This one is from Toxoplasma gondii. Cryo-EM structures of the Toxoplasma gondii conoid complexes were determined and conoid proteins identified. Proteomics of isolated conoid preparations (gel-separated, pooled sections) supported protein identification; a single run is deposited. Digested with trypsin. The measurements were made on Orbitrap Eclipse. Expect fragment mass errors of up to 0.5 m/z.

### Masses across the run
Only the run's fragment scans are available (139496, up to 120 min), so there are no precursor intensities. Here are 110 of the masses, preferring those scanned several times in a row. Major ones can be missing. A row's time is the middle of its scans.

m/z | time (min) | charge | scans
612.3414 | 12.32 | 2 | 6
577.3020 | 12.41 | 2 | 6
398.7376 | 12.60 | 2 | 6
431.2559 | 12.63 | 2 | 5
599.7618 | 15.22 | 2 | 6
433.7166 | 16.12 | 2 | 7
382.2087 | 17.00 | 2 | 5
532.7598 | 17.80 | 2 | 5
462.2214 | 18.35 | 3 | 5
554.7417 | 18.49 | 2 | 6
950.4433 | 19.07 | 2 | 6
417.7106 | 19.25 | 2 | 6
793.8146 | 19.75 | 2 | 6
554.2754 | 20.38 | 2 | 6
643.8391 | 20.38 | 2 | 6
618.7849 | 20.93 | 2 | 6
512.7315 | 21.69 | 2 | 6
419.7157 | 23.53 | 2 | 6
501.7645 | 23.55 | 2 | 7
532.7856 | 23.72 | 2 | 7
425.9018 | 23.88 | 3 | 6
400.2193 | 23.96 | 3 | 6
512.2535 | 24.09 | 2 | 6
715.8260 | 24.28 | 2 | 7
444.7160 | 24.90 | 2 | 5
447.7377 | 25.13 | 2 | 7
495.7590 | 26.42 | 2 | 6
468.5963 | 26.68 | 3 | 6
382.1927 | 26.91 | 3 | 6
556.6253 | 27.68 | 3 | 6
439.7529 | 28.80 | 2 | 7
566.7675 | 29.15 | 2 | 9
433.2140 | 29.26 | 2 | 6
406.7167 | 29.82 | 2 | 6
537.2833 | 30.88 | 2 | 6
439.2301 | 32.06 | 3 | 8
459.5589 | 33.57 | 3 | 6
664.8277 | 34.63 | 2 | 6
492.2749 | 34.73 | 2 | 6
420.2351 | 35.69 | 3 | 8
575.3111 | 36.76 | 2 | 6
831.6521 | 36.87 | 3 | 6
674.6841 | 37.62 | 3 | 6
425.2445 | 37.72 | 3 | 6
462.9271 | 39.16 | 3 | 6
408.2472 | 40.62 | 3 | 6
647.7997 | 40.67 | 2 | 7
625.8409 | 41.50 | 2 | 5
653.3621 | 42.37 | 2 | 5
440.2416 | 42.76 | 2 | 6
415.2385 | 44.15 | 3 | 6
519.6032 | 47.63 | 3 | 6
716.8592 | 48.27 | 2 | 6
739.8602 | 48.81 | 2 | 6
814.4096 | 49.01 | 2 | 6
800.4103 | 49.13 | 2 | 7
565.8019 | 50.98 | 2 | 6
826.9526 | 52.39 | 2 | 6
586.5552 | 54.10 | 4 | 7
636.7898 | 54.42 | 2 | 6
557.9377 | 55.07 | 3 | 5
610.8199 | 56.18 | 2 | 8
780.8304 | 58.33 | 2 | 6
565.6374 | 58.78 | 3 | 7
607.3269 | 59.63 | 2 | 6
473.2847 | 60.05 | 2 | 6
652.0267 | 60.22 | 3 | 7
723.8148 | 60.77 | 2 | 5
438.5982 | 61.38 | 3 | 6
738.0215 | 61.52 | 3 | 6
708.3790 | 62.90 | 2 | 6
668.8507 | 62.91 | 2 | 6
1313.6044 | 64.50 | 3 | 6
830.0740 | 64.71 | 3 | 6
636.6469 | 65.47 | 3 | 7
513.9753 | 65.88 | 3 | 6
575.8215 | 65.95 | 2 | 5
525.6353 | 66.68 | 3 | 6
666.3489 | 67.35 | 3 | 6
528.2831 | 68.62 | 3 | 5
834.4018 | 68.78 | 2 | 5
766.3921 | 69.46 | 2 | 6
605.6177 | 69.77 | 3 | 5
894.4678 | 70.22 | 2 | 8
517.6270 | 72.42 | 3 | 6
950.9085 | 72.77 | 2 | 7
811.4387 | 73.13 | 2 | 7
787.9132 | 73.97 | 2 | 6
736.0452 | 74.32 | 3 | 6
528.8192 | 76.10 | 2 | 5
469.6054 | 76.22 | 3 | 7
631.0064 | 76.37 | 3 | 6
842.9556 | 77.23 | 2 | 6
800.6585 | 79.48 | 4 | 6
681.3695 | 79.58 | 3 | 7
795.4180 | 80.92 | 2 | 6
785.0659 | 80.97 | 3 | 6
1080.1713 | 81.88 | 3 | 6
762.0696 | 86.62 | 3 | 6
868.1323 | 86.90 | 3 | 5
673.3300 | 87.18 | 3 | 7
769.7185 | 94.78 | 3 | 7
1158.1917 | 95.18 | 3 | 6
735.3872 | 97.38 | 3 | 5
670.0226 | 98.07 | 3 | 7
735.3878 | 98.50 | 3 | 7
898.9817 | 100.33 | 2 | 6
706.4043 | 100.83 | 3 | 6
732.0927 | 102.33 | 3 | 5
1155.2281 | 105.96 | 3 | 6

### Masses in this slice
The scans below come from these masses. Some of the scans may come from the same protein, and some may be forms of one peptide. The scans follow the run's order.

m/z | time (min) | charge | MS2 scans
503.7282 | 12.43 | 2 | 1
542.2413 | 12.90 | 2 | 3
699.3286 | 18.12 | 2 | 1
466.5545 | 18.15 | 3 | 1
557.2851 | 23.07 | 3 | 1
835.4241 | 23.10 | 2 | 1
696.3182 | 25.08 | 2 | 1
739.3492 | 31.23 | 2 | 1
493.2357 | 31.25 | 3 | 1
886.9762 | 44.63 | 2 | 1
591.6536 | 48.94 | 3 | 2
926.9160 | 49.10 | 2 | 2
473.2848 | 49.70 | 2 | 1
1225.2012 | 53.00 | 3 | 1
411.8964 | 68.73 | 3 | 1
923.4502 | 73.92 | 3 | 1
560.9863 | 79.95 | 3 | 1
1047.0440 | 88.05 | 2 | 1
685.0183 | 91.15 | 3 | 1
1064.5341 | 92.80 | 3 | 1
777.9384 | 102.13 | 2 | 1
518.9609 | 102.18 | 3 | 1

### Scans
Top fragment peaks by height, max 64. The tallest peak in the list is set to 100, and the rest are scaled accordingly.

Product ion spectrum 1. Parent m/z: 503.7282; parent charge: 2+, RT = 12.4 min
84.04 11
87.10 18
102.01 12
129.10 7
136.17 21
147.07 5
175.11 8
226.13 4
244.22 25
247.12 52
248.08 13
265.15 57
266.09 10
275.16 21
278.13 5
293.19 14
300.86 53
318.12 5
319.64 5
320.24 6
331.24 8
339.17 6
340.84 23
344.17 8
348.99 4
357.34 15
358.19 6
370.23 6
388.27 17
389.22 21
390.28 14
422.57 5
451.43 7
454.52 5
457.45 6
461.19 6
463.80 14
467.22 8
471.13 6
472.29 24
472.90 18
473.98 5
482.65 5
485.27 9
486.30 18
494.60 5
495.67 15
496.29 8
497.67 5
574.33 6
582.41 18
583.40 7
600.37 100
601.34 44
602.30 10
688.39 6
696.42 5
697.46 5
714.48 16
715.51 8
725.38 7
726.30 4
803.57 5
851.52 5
Interpretation: EYNPDGSPK
Confidence: very high, 99%
Alternative assignments: n/a
Peak identities: 600.37 -> y6, 265.15 -> a2, 300.86 -> y6^2, 601.34 -> y6 13C, 244.22 -> y2, 389.22 -> b3-18, 275.16 -> b2-18, 136.17 -> imm. Y, 486.30 -> b4-18 or y5-17, 388.27 -> y4, 714.48 -> y7, 293.19 -> b2, 102.01 -> a1, 485.27 -> y5-18, 715.51 -> y7 13C, 331.24 -> y3, 129.10 -> y1-18, 370.23 -> y4-18, 696.42 -> y7-18, 147.07 -> y1, 226.13 -> y2-18

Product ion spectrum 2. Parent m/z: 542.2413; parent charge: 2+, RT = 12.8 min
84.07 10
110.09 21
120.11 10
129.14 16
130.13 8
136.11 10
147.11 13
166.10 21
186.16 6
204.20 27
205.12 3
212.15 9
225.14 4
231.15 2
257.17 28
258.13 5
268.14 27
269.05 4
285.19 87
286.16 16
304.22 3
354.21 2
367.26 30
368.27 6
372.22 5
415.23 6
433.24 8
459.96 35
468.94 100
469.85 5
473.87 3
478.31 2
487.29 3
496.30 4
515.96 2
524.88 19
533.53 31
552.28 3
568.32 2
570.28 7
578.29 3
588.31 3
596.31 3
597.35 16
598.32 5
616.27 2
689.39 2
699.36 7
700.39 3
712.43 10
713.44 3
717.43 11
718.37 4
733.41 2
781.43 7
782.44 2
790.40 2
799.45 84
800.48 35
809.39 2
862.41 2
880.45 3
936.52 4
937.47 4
Interpretation: FHSDTEYGK
Confidence: very high, 99%
Alternative assignments: n/a
Peak identities: 468.94 -> y8^2, 285.19 -> b2, 799.45 -> y7, 800.48 -> y7 13C, 459.96 -> y8-18^2, 533.53 -> precursor-18^2, 367.26 -> y3, 257.17 -> a2, 204.20 -> y2, 268.14 -> b2-17, 110.09 -> imm. H, 129.14 -> y1-18, 597.35 -> y5, 147.11 -> y1, 717.43 -> b6, 712.43 -> y6, 136.11 -> imm. Y, 570.28 -> b5-18, 699.36 -> b6-18, 781.43 -> y7-18, 186.16 -> y2-18, 368.27 -> y3 13C, 372.22 -> b3, 598.32 -> y5 13C, 937.47 -> b8, 936.52 -> y8, 496.30 -> y4, 718.37 -> b6 13C, 713.44 -> y6 13C, 487.29 -> b4, 880.45 -> b7, 588.31 -> b5, 700.39 -> b6-18 13C, 862.41 -> b7-18, 354.21 -> b3-18, 478.31 -> y4-18, 689.39 -> a6

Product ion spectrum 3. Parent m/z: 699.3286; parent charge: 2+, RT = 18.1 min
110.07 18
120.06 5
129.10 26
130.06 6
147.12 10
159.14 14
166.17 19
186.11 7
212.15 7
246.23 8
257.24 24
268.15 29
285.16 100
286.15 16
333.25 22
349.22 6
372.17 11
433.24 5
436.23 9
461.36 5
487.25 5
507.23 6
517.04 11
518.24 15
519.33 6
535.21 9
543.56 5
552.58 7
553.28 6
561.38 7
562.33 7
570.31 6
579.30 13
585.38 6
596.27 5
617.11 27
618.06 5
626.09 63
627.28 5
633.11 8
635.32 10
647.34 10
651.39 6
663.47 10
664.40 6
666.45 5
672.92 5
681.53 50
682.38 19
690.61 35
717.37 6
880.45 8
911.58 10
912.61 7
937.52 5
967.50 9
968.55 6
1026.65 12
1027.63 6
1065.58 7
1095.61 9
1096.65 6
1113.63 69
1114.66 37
Relative to scan 2, this peptide measures about 314.17 Da heavier. The peaks in common include that scan's b2, b3, b4, b6, b7, b8 and y1. Shifted by that mass: that scan's y2 to 518.24 (y4 here), y3 to 681.53 (y5 here), y5 to 911.58 (y7 here), y6 to 1026.65 (y8 here), y7 to 1113.63 (y9 here).
Interpretation: FHSDTEYGKWK
Confidence: very high, 99%
Alternative assignments: n/a
Peak identities: 285.16 -> b2, 1113.63 -> y9, 626.09 -> y10^2, 681.53 -> y5, 1114.66 -> y9 13C, 690.61 -> precursor-18^2, 129.10 -> y1-18, 257.24 -> a2, 333.25 -> y2, 682.38 -> y5 13C, 110.07 -> imm. H, 518.24 -> y4, 159.14 -> imm. W, 1026.65 -> y8, 372.17 -> b3, 911.58 -> y7, 147.12 -> y1, 1095.61 -> y9-18, 880.45 -> b7, 912.61 -> y7 13C, 1065.58 -> b9, 1027.63 -> y8 13C, 717.37 -> b6, 519.33 -> y4 13C, 570.31 -> b5-18, 461.36 -> y3, 487.25 -> b4, 937.52 -> b8

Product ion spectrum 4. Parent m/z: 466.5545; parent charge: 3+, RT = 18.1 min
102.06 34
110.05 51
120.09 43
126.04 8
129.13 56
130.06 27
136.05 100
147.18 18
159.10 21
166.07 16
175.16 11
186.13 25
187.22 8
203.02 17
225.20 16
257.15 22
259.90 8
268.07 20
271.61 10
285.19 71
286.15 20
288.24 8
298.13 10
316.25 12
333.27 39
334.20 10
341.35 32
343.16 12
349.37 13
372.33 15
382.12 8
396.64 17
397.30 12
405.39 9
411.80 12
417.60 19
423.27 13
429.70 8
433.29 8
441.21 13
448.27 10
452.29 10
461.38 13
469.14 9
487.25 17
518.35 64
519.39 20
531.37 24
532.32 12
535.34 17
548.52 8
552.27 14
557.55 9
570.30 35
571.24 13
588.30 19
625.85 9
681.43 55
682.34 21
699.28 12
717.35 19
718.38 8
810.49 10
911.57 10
The same neutral mass as scan 3, in a different charge state and at about the same time. Shared peaks include that scan's b6, y1, y2, y3, y4, y5, y7 and y10^2.
Interpretation: FHSDTEYGKWK
Confidence: very high, 99%
Alternative assignments: n/a
Peak identities: 136.05 -> imm. Y, 285.19 -> b2, 518.35 -> y4, 129.13 -> y1-18, 681.43 -> y5, 110.05 -> imm. H, 120.09 -> imm. F, 333.27 -> y2, 570.30 -> b5-18, 341.35 -> y5^2, 257.15 -> a2, 159.10 -> imm. W, 682.34 -> y5 13C, 519.39 -> y4 13C, 717.35 -> b6, 588.30 -> b5, 147.18 -> y1, 487.25 -> b4, 461.38 -> y3, 571.24 -> b5-18 13C, 699.28 -> b6-18, 316.25 -> y2-17, 810.49 -> y6, 911.57 -> y7, 469.14 -> b8^2 or b4-18, 557.55 -> y9^2, 625.85 -> y10^2, 259.90 -> y4^2, 718.38 -> b6 13C

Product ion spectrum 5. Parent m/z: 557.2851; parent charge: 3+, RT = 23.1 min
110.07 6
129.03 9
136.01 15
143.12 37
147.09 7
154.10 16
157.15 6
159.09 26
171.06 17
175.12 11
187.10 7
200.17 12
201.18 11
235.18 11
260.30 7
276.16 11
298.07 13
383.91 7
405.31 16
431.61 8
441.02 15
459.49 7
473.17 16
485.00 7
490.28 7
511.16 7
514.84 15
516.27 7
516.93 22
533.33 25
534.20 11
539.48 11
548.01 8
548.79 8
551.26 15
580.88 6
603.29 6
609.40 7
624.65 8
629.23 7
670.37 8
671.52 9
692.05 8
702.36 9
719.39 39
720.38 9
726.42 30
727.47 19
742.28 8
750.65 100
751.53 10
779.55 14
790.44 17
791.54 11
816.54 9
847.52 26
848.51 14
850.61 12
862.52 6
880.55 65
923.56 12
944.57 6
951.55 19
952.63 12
Interpretation: AVSRPTGGPGAWQETR
Confidence: very high, 99%
Alternative assignments: n/a
Peak identities: 750.65 -> y14^2, 880.55 -> b10, 719.39 -> y5, 143.12 -> a2, 726.42 -> b8, 159.09 -> imm. W, 847.52 -> y7, 533.33 -> y4, 951.55 -> b11, 790.44 -> y6, 171.06 -> b2, 405.31 -> y3, 441.02 -> b10^2, 848.51 -> y7 13C, 952.63 -> b11 13C, 791.54 -> y6 13C, 175.12 -> y1, 534.20 -> y4 13C, 276.16 -> y2, 720.38 -> y5 13C, 702.36 -> y5-17, 516.27 -> y4-17, 944.57 -> y8, 862.52 -> b10-18, 157.15 -> y1-18

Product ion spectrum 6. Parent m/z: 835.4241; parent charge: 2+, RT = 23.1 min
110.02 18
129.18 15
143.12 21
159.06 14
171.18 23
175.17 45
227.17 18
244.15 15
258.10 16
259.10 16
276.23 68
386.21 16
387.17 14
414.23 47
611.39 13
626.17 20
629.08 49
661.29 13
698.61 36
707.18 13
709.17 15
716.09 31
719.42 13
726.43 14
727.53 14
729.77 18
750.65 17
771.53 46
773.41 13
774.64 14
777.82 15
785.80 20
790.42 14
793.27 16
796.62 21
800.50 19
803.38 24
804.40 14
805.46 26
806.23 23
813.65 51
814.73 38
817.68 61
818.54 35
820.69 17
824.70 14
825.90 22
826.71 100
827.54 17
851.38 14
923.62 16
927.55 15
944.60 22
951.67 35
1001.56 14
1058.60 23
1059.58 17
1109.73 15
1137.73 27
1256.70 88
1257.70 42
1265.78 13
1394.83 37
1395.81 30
The same neutral mass as scan 5, at another charge and at about the same time. Shared peaks include scan 5's b8, b11, y1, y2, y5, y6, y8 and y14^2.
Interpretation: AVSRPTGGPGAWQETR
Confidence: very high, 99%
Alternative assignments: n/a
Peak identities: 826.71 -> precursor-18^2, 1256.70 -> y12, 276.23 -> y2, 629.08 -> y12^2, 414.23 -> b4, 175.17 -> y1, 1257.70 -> y12 13C, 1394.83 -> b14, 951.67 -> b11, 1137.73 -> b12, 805.46 -> b9-18, 1058.60 -> y10, 171.18 -> b2, 944.60 -> y8, 143.12 -> a2, 750.65 -> y14^2, 1059.58 -> y10 13C, 258.10 -> b3, 923.62 -> a11, 927.55 -> y8-17, 159.06 -> imm. W, 1001.56 -> y9, 726.43 -> b8, 790.42 -> y6, 719.42 -> y5, 773.41 -> y6-17, 707.18 -> y13^2, 1265.78 -> b13

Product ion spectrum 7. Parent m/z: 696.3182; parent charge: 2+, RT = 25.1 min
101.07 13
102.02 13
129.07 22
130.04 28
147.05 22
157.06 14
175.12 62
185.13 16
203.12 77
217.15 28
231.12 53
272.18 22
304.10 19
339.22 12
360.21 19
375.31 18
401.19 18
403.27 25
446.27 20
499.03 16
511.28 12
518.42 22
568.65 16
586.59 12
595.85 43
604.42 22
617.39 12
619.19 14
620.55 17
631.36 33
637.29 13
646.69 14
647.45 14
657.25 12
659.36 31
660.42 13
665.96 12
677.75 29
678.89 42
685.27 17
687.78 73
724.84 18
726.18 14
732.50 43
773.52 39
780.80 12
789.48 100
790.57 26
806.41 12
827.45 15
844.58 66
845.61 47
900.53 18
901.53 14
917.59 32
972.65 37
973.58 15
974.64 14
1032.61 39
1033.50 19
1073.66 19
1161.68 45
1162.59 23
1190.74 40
Interpretation: TEEDQGTLDVER
Confidence: very high, 99%
Alternative assignments: n/a
Peak identities: 789.48 -> y7, 203.12 -> a2, 687.78 -> precursor-18^2, 175.12 -> y1, 231.12 -> b2, 1161.68 -> y10, 732.50 -> y6, 1032.61 -> y9, 631.36 -> y5, 917.59 -> y8, 790.57 -> y7 13C, 403.27 -> y3, 1162.59 -> y10 13C, 518.42 -> y4, 360.21 -> b3, 1033.50 -> y9 13C, 304.10 -> y2, 900.53 -> y8-17

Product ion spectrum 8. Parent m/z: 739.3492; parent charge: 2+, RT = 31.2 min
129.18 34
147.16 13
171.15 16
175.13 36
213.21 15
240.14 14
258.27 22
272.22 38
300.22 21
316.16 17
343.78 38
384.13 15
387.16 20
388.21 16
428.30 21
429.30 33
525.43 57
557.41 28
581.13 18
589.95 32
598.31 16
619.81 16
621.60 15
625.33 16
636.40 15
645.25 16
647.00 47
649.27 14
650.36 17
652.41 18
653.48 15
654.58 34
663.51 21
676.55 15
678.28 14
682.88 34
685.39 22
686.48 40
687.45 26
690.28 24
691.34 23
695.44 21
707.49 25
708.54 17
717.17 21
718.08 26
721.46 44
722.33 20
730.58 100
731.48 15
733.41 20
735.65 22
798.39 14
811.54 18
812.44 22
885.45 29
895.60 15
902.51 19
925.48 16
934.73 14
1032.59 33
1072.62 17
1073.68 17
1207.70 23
Interpretation: LGEEFTDEERPR
Confidence: very high, 99%
Alternative assignments: n/a
Peak identities: 730.58 -> precursor-18^2, 525.43 -> y8^2, 686.48 -> y5, 272.22 -> y2 or a3, 175.13 -> y1, 654.58 -> y10^2, 682.88 -> y11^2, 429.30 -> b4, 1032.59 -> y8-17 or b9-18, 589.95 -> y9^2, 885.45 -> y7-17, 557.41 -> y4, 300.22 -> b3, 428.30 -> y3, 902.51 -> y7, 652.41 -> b11^2, 171.15 -> b2

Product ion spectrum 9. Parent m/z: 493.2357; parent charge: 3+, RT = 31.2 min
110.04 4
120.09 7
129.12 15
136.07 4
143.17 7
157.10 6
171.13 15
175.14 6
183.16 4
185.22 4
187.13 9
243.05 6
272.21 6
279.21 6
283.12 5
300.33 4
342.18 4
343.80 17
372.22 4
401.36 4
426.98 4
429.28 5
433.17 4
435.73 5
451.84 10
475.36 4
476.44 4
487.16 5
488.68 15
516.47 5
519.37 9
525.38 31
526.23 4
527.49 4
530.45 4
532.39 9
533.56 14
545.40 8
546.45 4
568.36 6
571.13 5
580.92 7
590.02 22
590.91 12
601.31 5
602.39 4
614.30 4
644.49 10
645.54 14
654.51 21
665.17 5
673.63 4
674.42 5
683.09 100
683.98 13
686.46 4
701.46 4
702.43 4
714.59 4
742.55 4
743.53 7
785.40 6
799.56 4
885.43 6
The same neutral mass as scan 8, in a different charge state and at about the same time. Shared peaks include scan 8's b2, b4, y1, y5, y8^2, y9^2, y10^2 and y11^2.
Interpretation: LGEEFTDEERPR
Confidence: very high, 99%
Alternative assignments: n/a
Peak identities: 683.09 -> y11^2, 525.38 -> y8^2, 590.02 -> y9^2, 654.51 -> y10^2, 343.80 -> y5^2, 171.13 -> b2, 645.54 -> y10-18^2, 451.84 -> y7^2, 120.09 -> imm. F, 143.17 -> a2, 175.14 -> y1, 429.28 -> b4, 686.46 -> y5

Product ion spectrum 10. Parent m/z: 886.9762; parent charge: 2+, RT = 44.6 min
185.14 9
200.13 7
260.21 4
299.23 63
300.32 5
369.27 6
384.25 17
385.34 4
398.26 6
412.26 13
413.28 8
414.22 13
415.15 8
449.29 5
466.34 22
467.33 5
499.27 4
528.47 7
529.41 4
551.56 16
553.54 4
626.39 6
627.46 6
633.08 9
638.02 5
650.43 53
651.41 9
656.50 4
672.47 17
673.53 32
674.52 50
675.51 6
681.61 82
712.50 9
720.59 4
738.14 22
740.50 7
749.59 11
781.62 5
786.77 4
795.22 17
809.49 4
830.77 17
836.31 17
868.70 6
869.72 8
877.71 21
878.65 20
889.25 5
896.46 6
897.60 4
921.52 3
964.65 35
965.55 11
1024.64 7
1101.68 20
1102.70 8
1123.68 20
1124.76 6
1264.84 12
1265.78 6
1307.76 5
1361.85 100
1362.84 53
Interpretation: IANLPYHSQVPSPPPR
Confidence: very high, 99%
Alternative assignments: n/a
Peak identities: 1361.85 -> y12, 681.61 -> y12^2, 299.23 -> b3, 650.43 -> y6, 1362.84 -> y12 13C, 964.65 -> y9, 466.34 -> y4, 738.14 -> y13^2, 877.71 -> y8, 1123.68 -> b10, 1101.68 -> y10, 830.77 -> y15^2, 795.22 -> y14^2, 672.47 -> b6, 551.56 -> y10^2, 412.26 -> b4, 1264.84 -> y11, 749.59 -> y7, 965.55 -> y9 13C, 185.14 -> b2, 633.08 -> y11^2, 651.41 -> y6 13C, 1102.70 -> y10 13C, 1024.64 -> b9, 1265.78 -> y11 13C, 1124.76 -> b10 13C, 369.27 -> y3, 896.46 -> b8, 1307.76 -> b12, 781.62 -> a7, 467.33 -> y4 13C, 553.54 -> y5, 809.49 -> b7, 897.60 -> b8 13C

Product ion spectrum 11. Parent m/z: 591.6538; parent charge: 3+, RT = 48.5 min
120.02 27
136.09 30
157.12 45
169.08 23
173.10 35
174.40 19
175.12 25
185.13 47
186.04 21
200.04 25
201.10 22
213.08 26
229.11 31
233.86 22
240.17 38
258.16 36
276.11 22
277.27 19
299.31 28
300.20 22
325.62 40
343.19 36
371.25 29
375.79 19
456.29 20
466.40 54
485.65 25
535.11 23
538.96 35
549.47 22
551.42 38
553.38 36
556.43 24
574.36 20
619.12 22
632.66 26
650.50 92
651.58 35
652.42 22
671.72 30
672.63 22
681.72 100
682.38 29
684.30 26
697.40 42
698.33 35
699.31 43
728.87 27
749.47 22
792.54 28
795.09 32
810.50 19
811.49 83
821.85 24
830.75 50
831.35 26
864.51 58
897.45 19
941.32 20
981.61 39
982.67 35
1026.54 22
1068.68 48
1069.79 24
The same neutral mass as scan 10, in a different charge state, but 4 min later. The peaks in common include scan 10's y4, y5, y6, y7, y10^2, y12^2, y14^2 and y15^2.
Interpretation: IANLPYHSQVPSPPPR
Confidence: very high, 99%
Alternative assignments: n/a
Peak identities: 681.72 -> y12^2, 650.50 -> y6, 466.40 -> y4, 830.75 -> y15^2, 185.13 -> b2, 157.12 -> a2 or y1-18, 551.42 -> y10^2, 553.38 -> y5, 651.58 -> y6 13C, 795.09 -> y14^2, 136.09 -> imm. Y, 299.31 -> b3, 792.54 -> b7-17, 175.12 -> y1, 749.47 -> y7, 233.86 -> y4^2

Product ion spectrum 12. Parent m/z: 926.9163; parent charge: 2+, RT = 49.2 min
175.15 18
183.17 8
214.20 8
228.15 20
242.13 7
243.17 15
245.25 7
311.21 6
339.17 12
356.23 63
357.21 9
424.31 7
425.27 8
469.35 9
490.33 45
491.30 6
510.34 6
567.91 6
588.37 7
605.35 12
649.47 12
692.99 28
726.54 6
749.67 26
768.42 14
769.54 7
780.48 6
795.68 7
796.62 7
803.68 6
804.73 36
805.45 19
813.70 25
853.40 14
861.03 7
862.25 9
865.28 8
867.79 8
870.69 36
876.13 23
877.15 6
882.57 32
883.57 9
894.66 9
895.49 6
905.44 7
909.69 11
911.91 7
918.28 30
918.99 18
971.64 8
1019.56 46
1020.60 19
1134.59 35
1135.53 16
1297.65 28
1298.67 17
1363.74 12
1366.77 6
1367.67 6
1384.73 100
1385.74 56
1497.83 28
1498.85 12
Interpretation: LNQISYDHNYDWER
Confidence: very high, 99%
Alternative assignments: n/a
Peak identities: 1384.73 -> y10, 356.23 -> b3, 1385.74 -> y10 13C, 1019.56 -> y7, 490.33 -> y3, 870.69 -> y13^2, 804.73 -> y12-18^2, 1134.59 -> y8, 882.57 -> y6, 918.28 -> precursor-18^2, 1297.65 -> y9, 692.99 -> y10^2, 1497.83 -> y11, 749.67 -> y11^2, 813.70 -> y12^2, 228.15 -> b2, 1020.60 -> y7 13C, 175.15 -> y1, 1298.67 -> y9 13C, 1135.53 -> y8 13C, 768.42 -> y5, 1363.74 -> b11, 339.17 -> b3-17, 649.47 -> y9^2, 1498.85 -> y11 13C, 605.35 -> y4, 469.35 -> b4, 357.21 -> b3 13C, 883.57 -> y6 13C, 971.64 -> b8, 588.37 -> y4-17, 769.54 -> y5 13C, 510.34 -> y7^2, 1367.67 -> y10-17, 1366.77 -> y10-18, 567.91 -> y8^2, 491.30 -> y3 13C

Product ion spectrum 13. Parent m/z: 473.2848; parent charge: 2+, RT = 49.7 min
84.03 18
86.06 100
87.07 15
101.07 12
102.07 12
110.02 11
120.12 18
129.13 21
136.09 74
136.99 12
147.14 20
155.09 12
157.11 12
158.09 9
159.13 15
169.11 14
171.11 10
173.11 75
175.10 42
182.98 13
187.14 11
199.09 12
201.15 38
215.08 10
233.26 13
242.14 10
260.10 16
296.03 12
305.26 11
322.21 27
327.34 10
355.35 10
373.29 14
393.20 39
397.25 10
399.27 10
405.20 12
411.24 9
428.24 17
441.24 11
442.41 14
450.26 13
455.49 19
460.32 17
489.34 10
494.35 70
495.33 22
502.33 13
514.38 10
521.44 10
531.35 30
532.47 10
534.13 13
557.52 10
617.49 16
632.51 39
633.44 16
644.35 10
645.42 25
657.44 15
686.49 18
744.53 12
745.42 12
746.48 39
Interpretation: EALTASLLK
Confidence: very high, 99%
Alternative assignments: n/a
Peak identities: 86.06 -> imm. L/I, 173.11 -> a2, 632.51 -> y6, 201.15 -> b2, 531.35 -> y5, 129.13 -> y1-18, 147.14 -> y1, 686.49 -> b7, 460.32 -> y4, 633.44 -> y6 13C, 260.10 -> y2, 373.29 -> y3, 102.07 -> a1, 397.25 -> b4-18, 532.47 -> y5 13C, 514.38 -> y5-17

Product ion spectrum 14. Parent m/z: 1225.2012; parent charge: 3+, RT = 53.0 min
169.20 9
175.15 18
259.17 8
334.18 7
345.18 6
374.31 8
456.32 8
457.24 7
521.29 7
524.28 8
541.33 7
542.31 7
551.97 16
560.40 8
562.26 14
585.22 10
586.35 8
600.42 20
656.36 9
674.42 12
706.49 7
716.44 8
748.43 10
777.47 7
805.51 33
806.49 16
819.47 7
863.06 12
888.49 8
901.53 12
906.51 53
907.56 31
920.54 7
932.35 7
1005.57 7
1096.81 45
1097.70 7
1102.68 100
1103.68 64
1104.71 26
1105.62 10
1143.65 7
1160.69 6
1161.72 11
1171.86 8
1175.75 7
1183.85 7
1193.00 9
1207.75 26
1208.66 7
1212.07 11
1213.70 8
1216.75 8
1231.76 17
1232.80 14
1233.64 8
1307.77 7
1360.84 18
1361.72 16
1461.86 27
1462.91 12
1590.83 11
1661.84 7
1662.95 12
Interpretation: EAGSEEASGTGGSSVADSGEM[Oxidation]VAETEEPVTGGETSGAAR with an M+1 precursor
Confidence: high, 90%
Alternative assignments: n/a
Peak identities: 1102.68 -> y12, 1103.68 -> y12 13C, 906.51 -> y10, 805.51 -> y9, 907.56 -> y10 13C, 1461.86 -> y15, 1207.75 -> b14, 1360.84 -> y14, 175.15 -> y1, 1231.76 -> y13, 551.97 -> y12^2, 1361.72 -> y14 13C, 806.49 -> y9 13C, 562.26 -> y6, 1232.80 -> y13 13C, 674.42 -> b7, 1462.91 -> y15 13C, 901.53 -> b10-18, 1590.83 -> y16, 748.43 -> y8, 656.36 -> b7-18, 374.31 -> y4, 888.49 -> y10-18, 1213.70 -> y13-18, 456.32 -> b5-18, 1208.66 -> b14 13C, 1661.84 -> y17, 345.18 -> b4

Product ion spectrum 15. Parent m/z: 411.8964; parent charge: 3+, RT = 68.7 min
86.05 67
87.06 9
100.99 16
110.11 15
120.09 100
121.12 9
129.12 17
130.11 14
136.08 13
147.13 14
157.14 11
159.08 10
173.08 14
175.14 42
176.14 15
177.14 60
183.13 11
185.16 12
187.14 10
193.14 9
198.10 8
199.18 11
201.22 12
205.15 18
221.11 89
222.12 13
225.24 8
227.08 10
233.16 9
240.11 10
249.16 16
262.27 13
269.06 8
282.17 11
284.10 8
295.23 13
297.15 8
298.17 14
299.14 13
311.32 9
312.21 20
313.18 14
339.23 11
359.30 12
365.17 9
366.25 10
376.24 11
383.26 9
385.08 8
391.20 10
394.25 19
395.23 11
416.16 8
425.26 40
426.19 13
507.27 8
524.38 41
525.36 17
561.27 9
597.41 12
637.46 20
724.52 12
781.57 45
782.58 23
Interpretation: TFGFGSLVLHR
Confidence: very high, 99%
Alternative assignments: n/a
Peak identities: 120.09 -> imm. F, 221.11 -> a2, 86.05 -> imm. L/I, 781.57 -> y7, 175.14 -> y1, 524.38 -> y4, 425.26 -> y3, 782.58 -> y7 13C, 312.21 -> y2, 637.46 -> y5, 525.36 -> y4 13C, 249.16 -> b2, 110.11 -> imm. H, 426.19 -> y3 13C, 295.23 -> y2-17, 724.52 -> y6, 391.20 -> y7^2

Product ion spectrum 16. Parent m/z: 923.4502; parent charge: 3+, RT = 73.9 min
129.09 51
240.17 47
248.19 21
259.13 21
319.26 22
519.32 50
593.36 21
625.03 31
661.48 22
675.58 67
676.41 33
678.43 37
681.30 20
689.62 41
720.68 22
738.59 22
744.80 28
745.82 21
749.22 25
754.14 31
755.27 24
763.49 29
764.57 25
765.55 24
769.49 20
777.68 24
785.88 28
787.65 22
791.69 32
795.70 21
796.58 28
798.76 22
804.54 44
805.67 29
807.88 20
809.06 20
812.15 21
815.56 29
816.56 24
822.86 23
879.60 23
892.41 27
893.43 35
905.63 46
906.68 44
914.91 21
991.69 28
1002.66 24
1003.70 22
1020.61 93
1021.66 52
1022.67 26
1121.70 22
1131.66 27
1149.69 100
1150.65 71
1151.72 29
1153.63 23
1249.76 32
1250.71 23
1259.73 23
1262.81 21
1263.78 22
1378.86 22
Interpretation: EKPPPDGEAVEVEELEDTEGVSLATK
Confidence: high, 90%
Alternative assignments: n/a
Peak identities: 1149.69 -> y11 or b11, 1020.61 -> y10 or b10, 675.58 -> y7, 519.32 -> y5, 240.17 -> b2-18, 905.63 -> y9, 804.54 -> y8, 689.62 -> b13^2, 676.41 -> y7 13C, 625.03 -> b12^2, 754.14 -> b14^2, 805.67 -> y8 13C, 1131.66 -> b11-18 or y11-18, 1002.66 -> y10-18 or b10-18, 1121.70 -> a11, 319.26 -> y3, 1262.81 -> y12, 248.19 -> y2

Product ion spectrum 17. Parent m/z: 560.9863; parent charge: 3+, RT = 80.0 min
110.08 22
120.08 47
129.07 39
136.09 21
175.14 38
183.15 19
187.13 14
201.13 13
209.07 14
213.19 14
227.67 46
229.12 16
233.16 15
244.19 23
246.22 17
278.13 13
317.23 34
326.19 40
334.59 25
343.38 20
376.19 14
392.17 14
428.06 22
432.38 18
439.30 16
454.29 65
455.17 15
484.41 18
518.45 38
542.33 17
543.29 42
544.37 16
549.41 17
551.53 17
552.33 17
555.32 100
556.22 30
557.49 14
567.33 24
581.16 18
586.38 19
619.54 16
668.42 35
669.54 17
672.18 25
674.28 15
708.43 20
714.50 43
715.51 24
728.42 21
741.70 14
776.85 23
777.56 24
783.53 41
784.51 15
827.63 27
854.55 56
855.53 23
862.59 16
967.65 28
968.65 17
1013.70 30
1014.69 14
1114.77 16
Interpretation: KPLDLFLADLTHAAR
Confidence: very high, 99%
Alternative assignments: n/a
Peak identities: 555.32 -> y5, 454.29 -> y4 or b4, 854.55 -> y8, 120.08 -> imm. F, 227.67 -> b4^2 or y4^2, 714.50 -> b6, 783.53 -> y7, 175.14 -> y1, 518.45 -> y14^3, 668.42 -> y6, 317.23 -> y3, 1013.70 -> b9, 556.22 -> y5 13C, 967.65 -> y9, 827.63 -> b7, 672.18 -> y12^2, 715.51 -> b6 13C, 567.33 -> b5, 855.53 -> y8 13C, 776.85 -> y14^2, 110.08 -> imm. H, 428.06 -> y8^2, 728.42 -> y13^2, 484.41 -> y9^2, 968.65 -> y9 13C, 246.22 -> y2, 669.54 -> y6 13C, 1114.77 -> y10, 229.12 -> y2-17, 784.51 -> y7 13C, 392.17 -> y7^2, 1014.69 -> b9 13C

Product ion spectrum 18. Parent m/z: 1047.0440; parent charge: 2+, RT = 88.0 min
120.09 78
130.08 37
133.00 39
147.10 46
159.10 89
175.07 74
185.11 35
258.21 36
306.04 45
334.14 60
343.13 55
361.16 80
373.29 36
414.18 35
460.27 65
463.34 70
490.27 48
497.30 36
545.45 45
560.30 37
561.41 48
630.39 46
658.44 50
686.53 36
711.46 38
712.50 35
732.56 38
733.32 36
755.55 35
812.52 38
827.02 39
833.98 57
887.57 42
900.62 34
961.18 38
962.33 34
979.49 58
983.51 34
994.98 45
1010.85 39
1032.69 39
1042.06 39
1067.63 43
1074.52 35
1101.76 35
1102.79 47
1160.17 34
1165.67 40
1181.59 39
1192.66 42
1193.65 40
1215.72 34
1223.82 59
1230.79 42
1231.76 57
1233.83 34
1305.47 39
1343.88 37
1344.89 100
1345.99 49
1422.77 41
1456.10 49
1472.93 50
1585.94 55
Interpretation: EAC[Carbamidomethyl]FLQLENTQQAVSLLK with an M+1 precursor
Confidence: high, 85%
Alternative assignments: n/a
Peak identities: 361.16 -> b3, 120.09 -> imm. F, 460.27 -> y4, 343.13 -> b3-18, 147.10 -> y1, 630.39 -> y6, 1230.79 -> y11, 1343.88 -> y12, 373.29 -> y3, 1101.76 -> y10

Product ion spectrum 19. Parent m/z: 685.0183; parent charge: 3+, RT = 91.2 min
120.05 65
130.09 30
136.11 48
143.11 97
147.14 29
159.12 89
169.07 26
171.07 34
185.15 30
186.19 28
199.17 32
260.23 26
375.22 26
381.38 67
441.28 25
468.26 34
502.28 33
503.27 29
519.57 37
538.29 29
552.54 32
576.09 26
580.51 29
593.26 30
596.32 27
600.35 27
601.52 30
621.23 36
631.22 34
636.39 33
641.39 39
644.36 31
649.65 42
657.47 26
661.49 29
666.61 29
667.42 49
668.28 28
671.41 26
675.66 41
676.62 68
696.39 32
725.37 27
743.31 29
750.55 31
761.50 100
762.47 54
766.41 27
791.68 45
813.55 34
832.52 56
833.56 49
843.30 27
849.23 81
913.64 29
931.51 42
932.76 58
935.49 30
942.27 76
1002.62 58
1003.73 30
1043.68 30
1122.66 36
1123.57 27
Interpretation: GLWDLDDHVAVAPAGFELK
Confidence: very high, 99%
Alternative assignments: n/a
Peak identities: 761.50 -> y7, 143.11 -> a2, 159.12 -> imm. W, 849.23 -> y16^2, 942.27 -> y17^2, 381.38 -> y7^2, 120.05 -> imm. F, 1002.62 -> y10, 832.52 -> y8, 762.47 -> y7 13C, 791.68 -> y15^2, 931.51 -> y9, 1122.66 -> b10, 171.07 -> b2, 502.28 -> y10^2, 593.26 -> y5, 1003.73 -> y10 13C, 130.09 -> y1-17, 743.31 -> y7-18, 147.14 -> y1, 1123.57 -> b10 13C, 260.23 -> y2

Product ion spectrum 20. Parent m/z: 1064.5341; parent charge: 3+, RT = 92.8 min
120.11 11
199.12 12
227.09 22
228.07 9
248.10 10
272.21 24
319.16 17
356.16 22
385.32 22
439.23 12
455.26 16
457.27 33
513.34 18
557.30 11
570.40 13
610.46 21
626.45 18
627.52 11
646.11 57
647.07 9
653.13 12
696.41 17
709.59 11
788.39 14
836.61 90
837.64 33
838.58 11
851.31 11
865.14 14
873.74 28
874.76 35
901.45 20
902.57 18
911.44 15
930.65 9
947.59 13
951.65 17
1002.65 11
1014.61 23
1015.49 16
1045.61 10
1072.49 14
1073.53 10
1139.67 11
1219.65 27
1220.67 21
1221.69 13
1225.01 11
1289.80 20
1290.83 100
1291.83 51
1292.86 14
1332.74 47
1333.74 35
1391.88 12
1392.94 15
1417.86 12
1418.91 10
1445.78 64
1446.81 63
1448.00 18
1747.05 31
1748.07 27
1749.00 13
Interpretation: SC[Carbamidomethyl]AIPYHDGAFLIPEETPQNDPLLQLPR
Confidence: low, 50%
Alternative assignments: SC[Carbamidomethyl]AIPYHDGAFLIPEETPQNDPILQLPR [low, 50%]
I/L variants: identical fragment masses.
Peak identities (top candidate): 1290.83 -> y11, 836.61 -> y7, 1445.78 -> b13, 1446.81 -> b13 13C, 646.11 -> y11^2, 1291.83 -> y11 13C, 837.64 -> y7 13C, 1747.05 -> y15, 1219.65 -> b11, 1748.07 -> y15 13C, 272.21 -> y2, 385.32 -> y3, 1220.67 -> b11 13C, 610.46 -> b11^2, 626.45 -> y5, 513.34 -> y4, 951.65 -> y8, 319.16 -> b3, 696.41 -> y12^2, 1072.49 -> b10, 865.14 -> y15-18^2, 1391.88 -> y12, 120.11 -> imm. F, 1073.53 -> b10 13C, 248.10 -> b2, 930.65 -> y16^2

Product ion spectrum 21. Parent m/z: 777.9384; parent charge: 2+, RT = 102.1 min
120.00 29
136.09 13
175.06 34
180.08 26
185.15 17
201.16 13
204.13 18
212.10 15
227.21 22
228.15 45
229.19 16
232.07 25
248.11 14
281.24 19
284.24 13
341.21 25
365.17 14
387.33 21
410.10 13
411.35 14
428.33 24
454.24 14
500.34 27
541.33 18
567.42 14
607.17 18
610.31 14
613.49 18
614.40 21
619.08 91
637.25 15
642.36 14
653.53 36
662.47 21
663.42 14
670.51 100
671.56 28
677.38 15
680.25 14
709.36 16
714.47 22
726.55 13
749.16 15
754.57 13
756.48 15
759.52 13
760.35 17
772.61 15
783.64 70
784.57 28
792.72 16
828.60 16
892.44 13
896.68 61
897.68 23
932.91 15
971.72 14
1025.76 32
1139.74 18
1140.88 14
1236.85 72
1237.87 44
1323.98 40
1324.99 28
Interpretation: AC[Carbamidomethyl]SPNELLGLLLVR
Confidence: very high, 99%
Alternative assignments: n/a
Peak identities: 670.51 -> y6, 619.08 -> y11^2, 1236.85 -> y11, 783.64 -> y7, 896.68 -> y8, 1237.87 -> y11 13C, 1323.98 -> y12, 653.53 -> y6-17 or y12-18^2, 175.06 -> y1, 1025.76 -> y9, 671.56 -> y6 13C, 784.57 -> y7 13C, 1324.99 -> y12 13C, 500.34 -> y4, 232.07 -> b2, 897.68 -> y8 13C, 387.33 -> y3, 662.47 -> y12^2, 613.49 -> y5, 1139.74 -> y10, 204.13 -> a2, 1140.88 -> y10 13C, 642.36 -> b6-17

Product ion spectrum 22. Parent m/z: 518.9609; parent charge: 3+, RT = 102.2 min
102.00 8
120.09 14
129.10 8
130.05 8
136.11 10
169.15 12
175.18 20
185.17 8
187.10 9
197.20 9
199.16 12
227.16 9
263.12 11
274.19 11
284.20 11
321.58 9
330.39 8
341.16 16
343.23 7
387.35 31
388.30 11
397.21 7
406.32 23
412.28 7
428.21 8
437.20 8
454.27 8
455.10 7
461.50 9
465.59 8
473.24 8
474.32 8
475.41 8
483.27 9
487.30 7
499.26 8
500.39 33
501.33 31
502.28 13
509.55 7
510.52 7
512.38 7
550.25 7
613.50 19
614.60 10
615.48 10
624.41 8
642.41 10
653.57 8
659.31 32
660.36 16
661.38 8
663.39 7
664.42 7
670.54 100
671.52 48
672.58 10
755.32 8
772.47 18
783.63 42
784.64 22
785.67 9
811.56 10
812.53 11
The same neutral mass as scan 21, in a different charge state and at about the same time. Shared peaks include that scan's y1, y3, y4, y5, y6 and y7.
Interpretation: AC[Carbamidomethyl]SPNELLGLLLVR
Confidence: very high, 99%
Alternative assignments: n/a
Peak identities: 670.54 -> y6, 671.52 -> y6 13C, 783.63 -> y7, 500.39 -> y4, 659.31 -> b6, 387.35 -> y3, 784.64 -> y7 13C, 175.18 -> y1, 613.50 -> y5, 772.47 -> b7, 660.36 -> b6 13C, 274.19 -> y2, 388.30 -> y3 13C, 653.57 -> y12-18^2 or y6-17

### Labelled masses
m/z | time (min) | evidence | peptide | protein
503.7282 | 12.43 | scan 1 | EYNPDGSPK | Cg8 family protein (A0A125YRH6)
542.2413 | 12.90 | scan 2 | FHSDTEYGK | Cg8 family protein (A0A125YRH6)
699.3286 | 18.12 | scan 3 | FHSDTEYGKWK | Cg8 family protein (A0A125YRH6)
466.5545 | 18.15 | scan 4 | FHSDTEYGKWK | Cg8 family protein (A0A125YRH6)
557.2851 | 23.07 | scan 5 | AVSRPTGGPGAWQETR | CRC230
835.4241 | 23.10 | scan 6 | AVSRPTGGPGAWQETR | CRC230
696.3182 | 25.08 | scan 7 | TEEDQGTLDVER | CRC230
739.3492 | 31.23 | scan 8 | LGEEFTDEERPR | CRC230
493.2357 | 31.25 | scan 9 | LGEEFTDEERPR | CRC230
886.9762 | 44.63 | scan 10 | IANLPYHSQVPSPPPR | Cg8 family protein (A0A125YRH6)
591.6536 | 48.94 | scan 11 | IANLPYHSQVPSPPPR | Cg8 family protein (A0A125YRH6)
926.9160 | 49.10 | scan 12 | LNQISYDHNYDWER | Cg8 family protein (A0A125YRH6)
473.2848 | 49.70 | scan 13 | EALTASLLK | Transmembrane protein (A0A7J6KAE0)
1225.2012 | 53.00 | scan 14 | EAGSEEASGTGGSSVADSGEM[Oxidation]VAETEEPVTGGETSGAAR with an M+1 precursor | CRC230
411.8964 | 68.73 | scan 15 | TFGFGSLVLHR | Transmembrane protein (A0A7J6KAE0)
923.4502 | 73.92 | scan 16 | EKPPPDGEAVEVEELEDTEGVSLATK | Transmembrane protein (A0A7J6KAE0)
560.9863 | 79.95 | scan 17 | KPLDLFLADLTHAAR | Transmembrane protein (A0A7J6KAE0)
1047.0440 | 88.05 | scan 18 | EAC[Carbamidomethyl]FLQLENTQQAVSLLK with an M+1 precursor | Transmembrane protein (A0A7J6KAE0)
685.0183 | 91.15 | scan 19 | GLWDLDDHVAVAPAGFELK | Transmembrane protein (A0A7J6KAE0)
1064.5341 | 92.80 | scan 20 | SC[Carbamidomethyl]AIPYHDGAFLIPEETPQNDPLLQLPR (I or L uncertain) | Transmembrane protein (A0A7J6KAE0)
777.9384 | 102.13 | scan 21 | AC[Carbamidomethyl]SPNELLGLLLVR | Transmembrane protein (A0A7J6KAE0)
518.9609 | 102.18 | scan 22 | AC[Carbamidomethyl]SPNELLGLLLVR | Transmembrane protein (A0A7J6KAE0)

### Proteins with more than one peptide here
- Scans 1, 2, 3, 4, 10, 11 and 12: 5 peptides of Cg8 family protein (TGME49_262640, A0A125YRH6). These scans cover residues 29-53, 57-70 and 187-197 of its 204 residues.
- Scans 5, 6, 7, 8, 9 and 14: 4 peptides of Corepressor complex CRC230 (CRC230, S8EVD3). These scans cover residues 1746-1757, 1793-1808, 1824-1835 and 1843-1881 of its 1916 residues.
- Scans 13, 15, 16, 17, 18, 19, 20, 21 and 22: 8 peptides of Transmembrane protein (TGRH88_013970, A0A7J6KAE0). These scans cover residues 441-468, 503-516, 580-594, 630-648, 838-848 and 877-929 of its 1002 residues.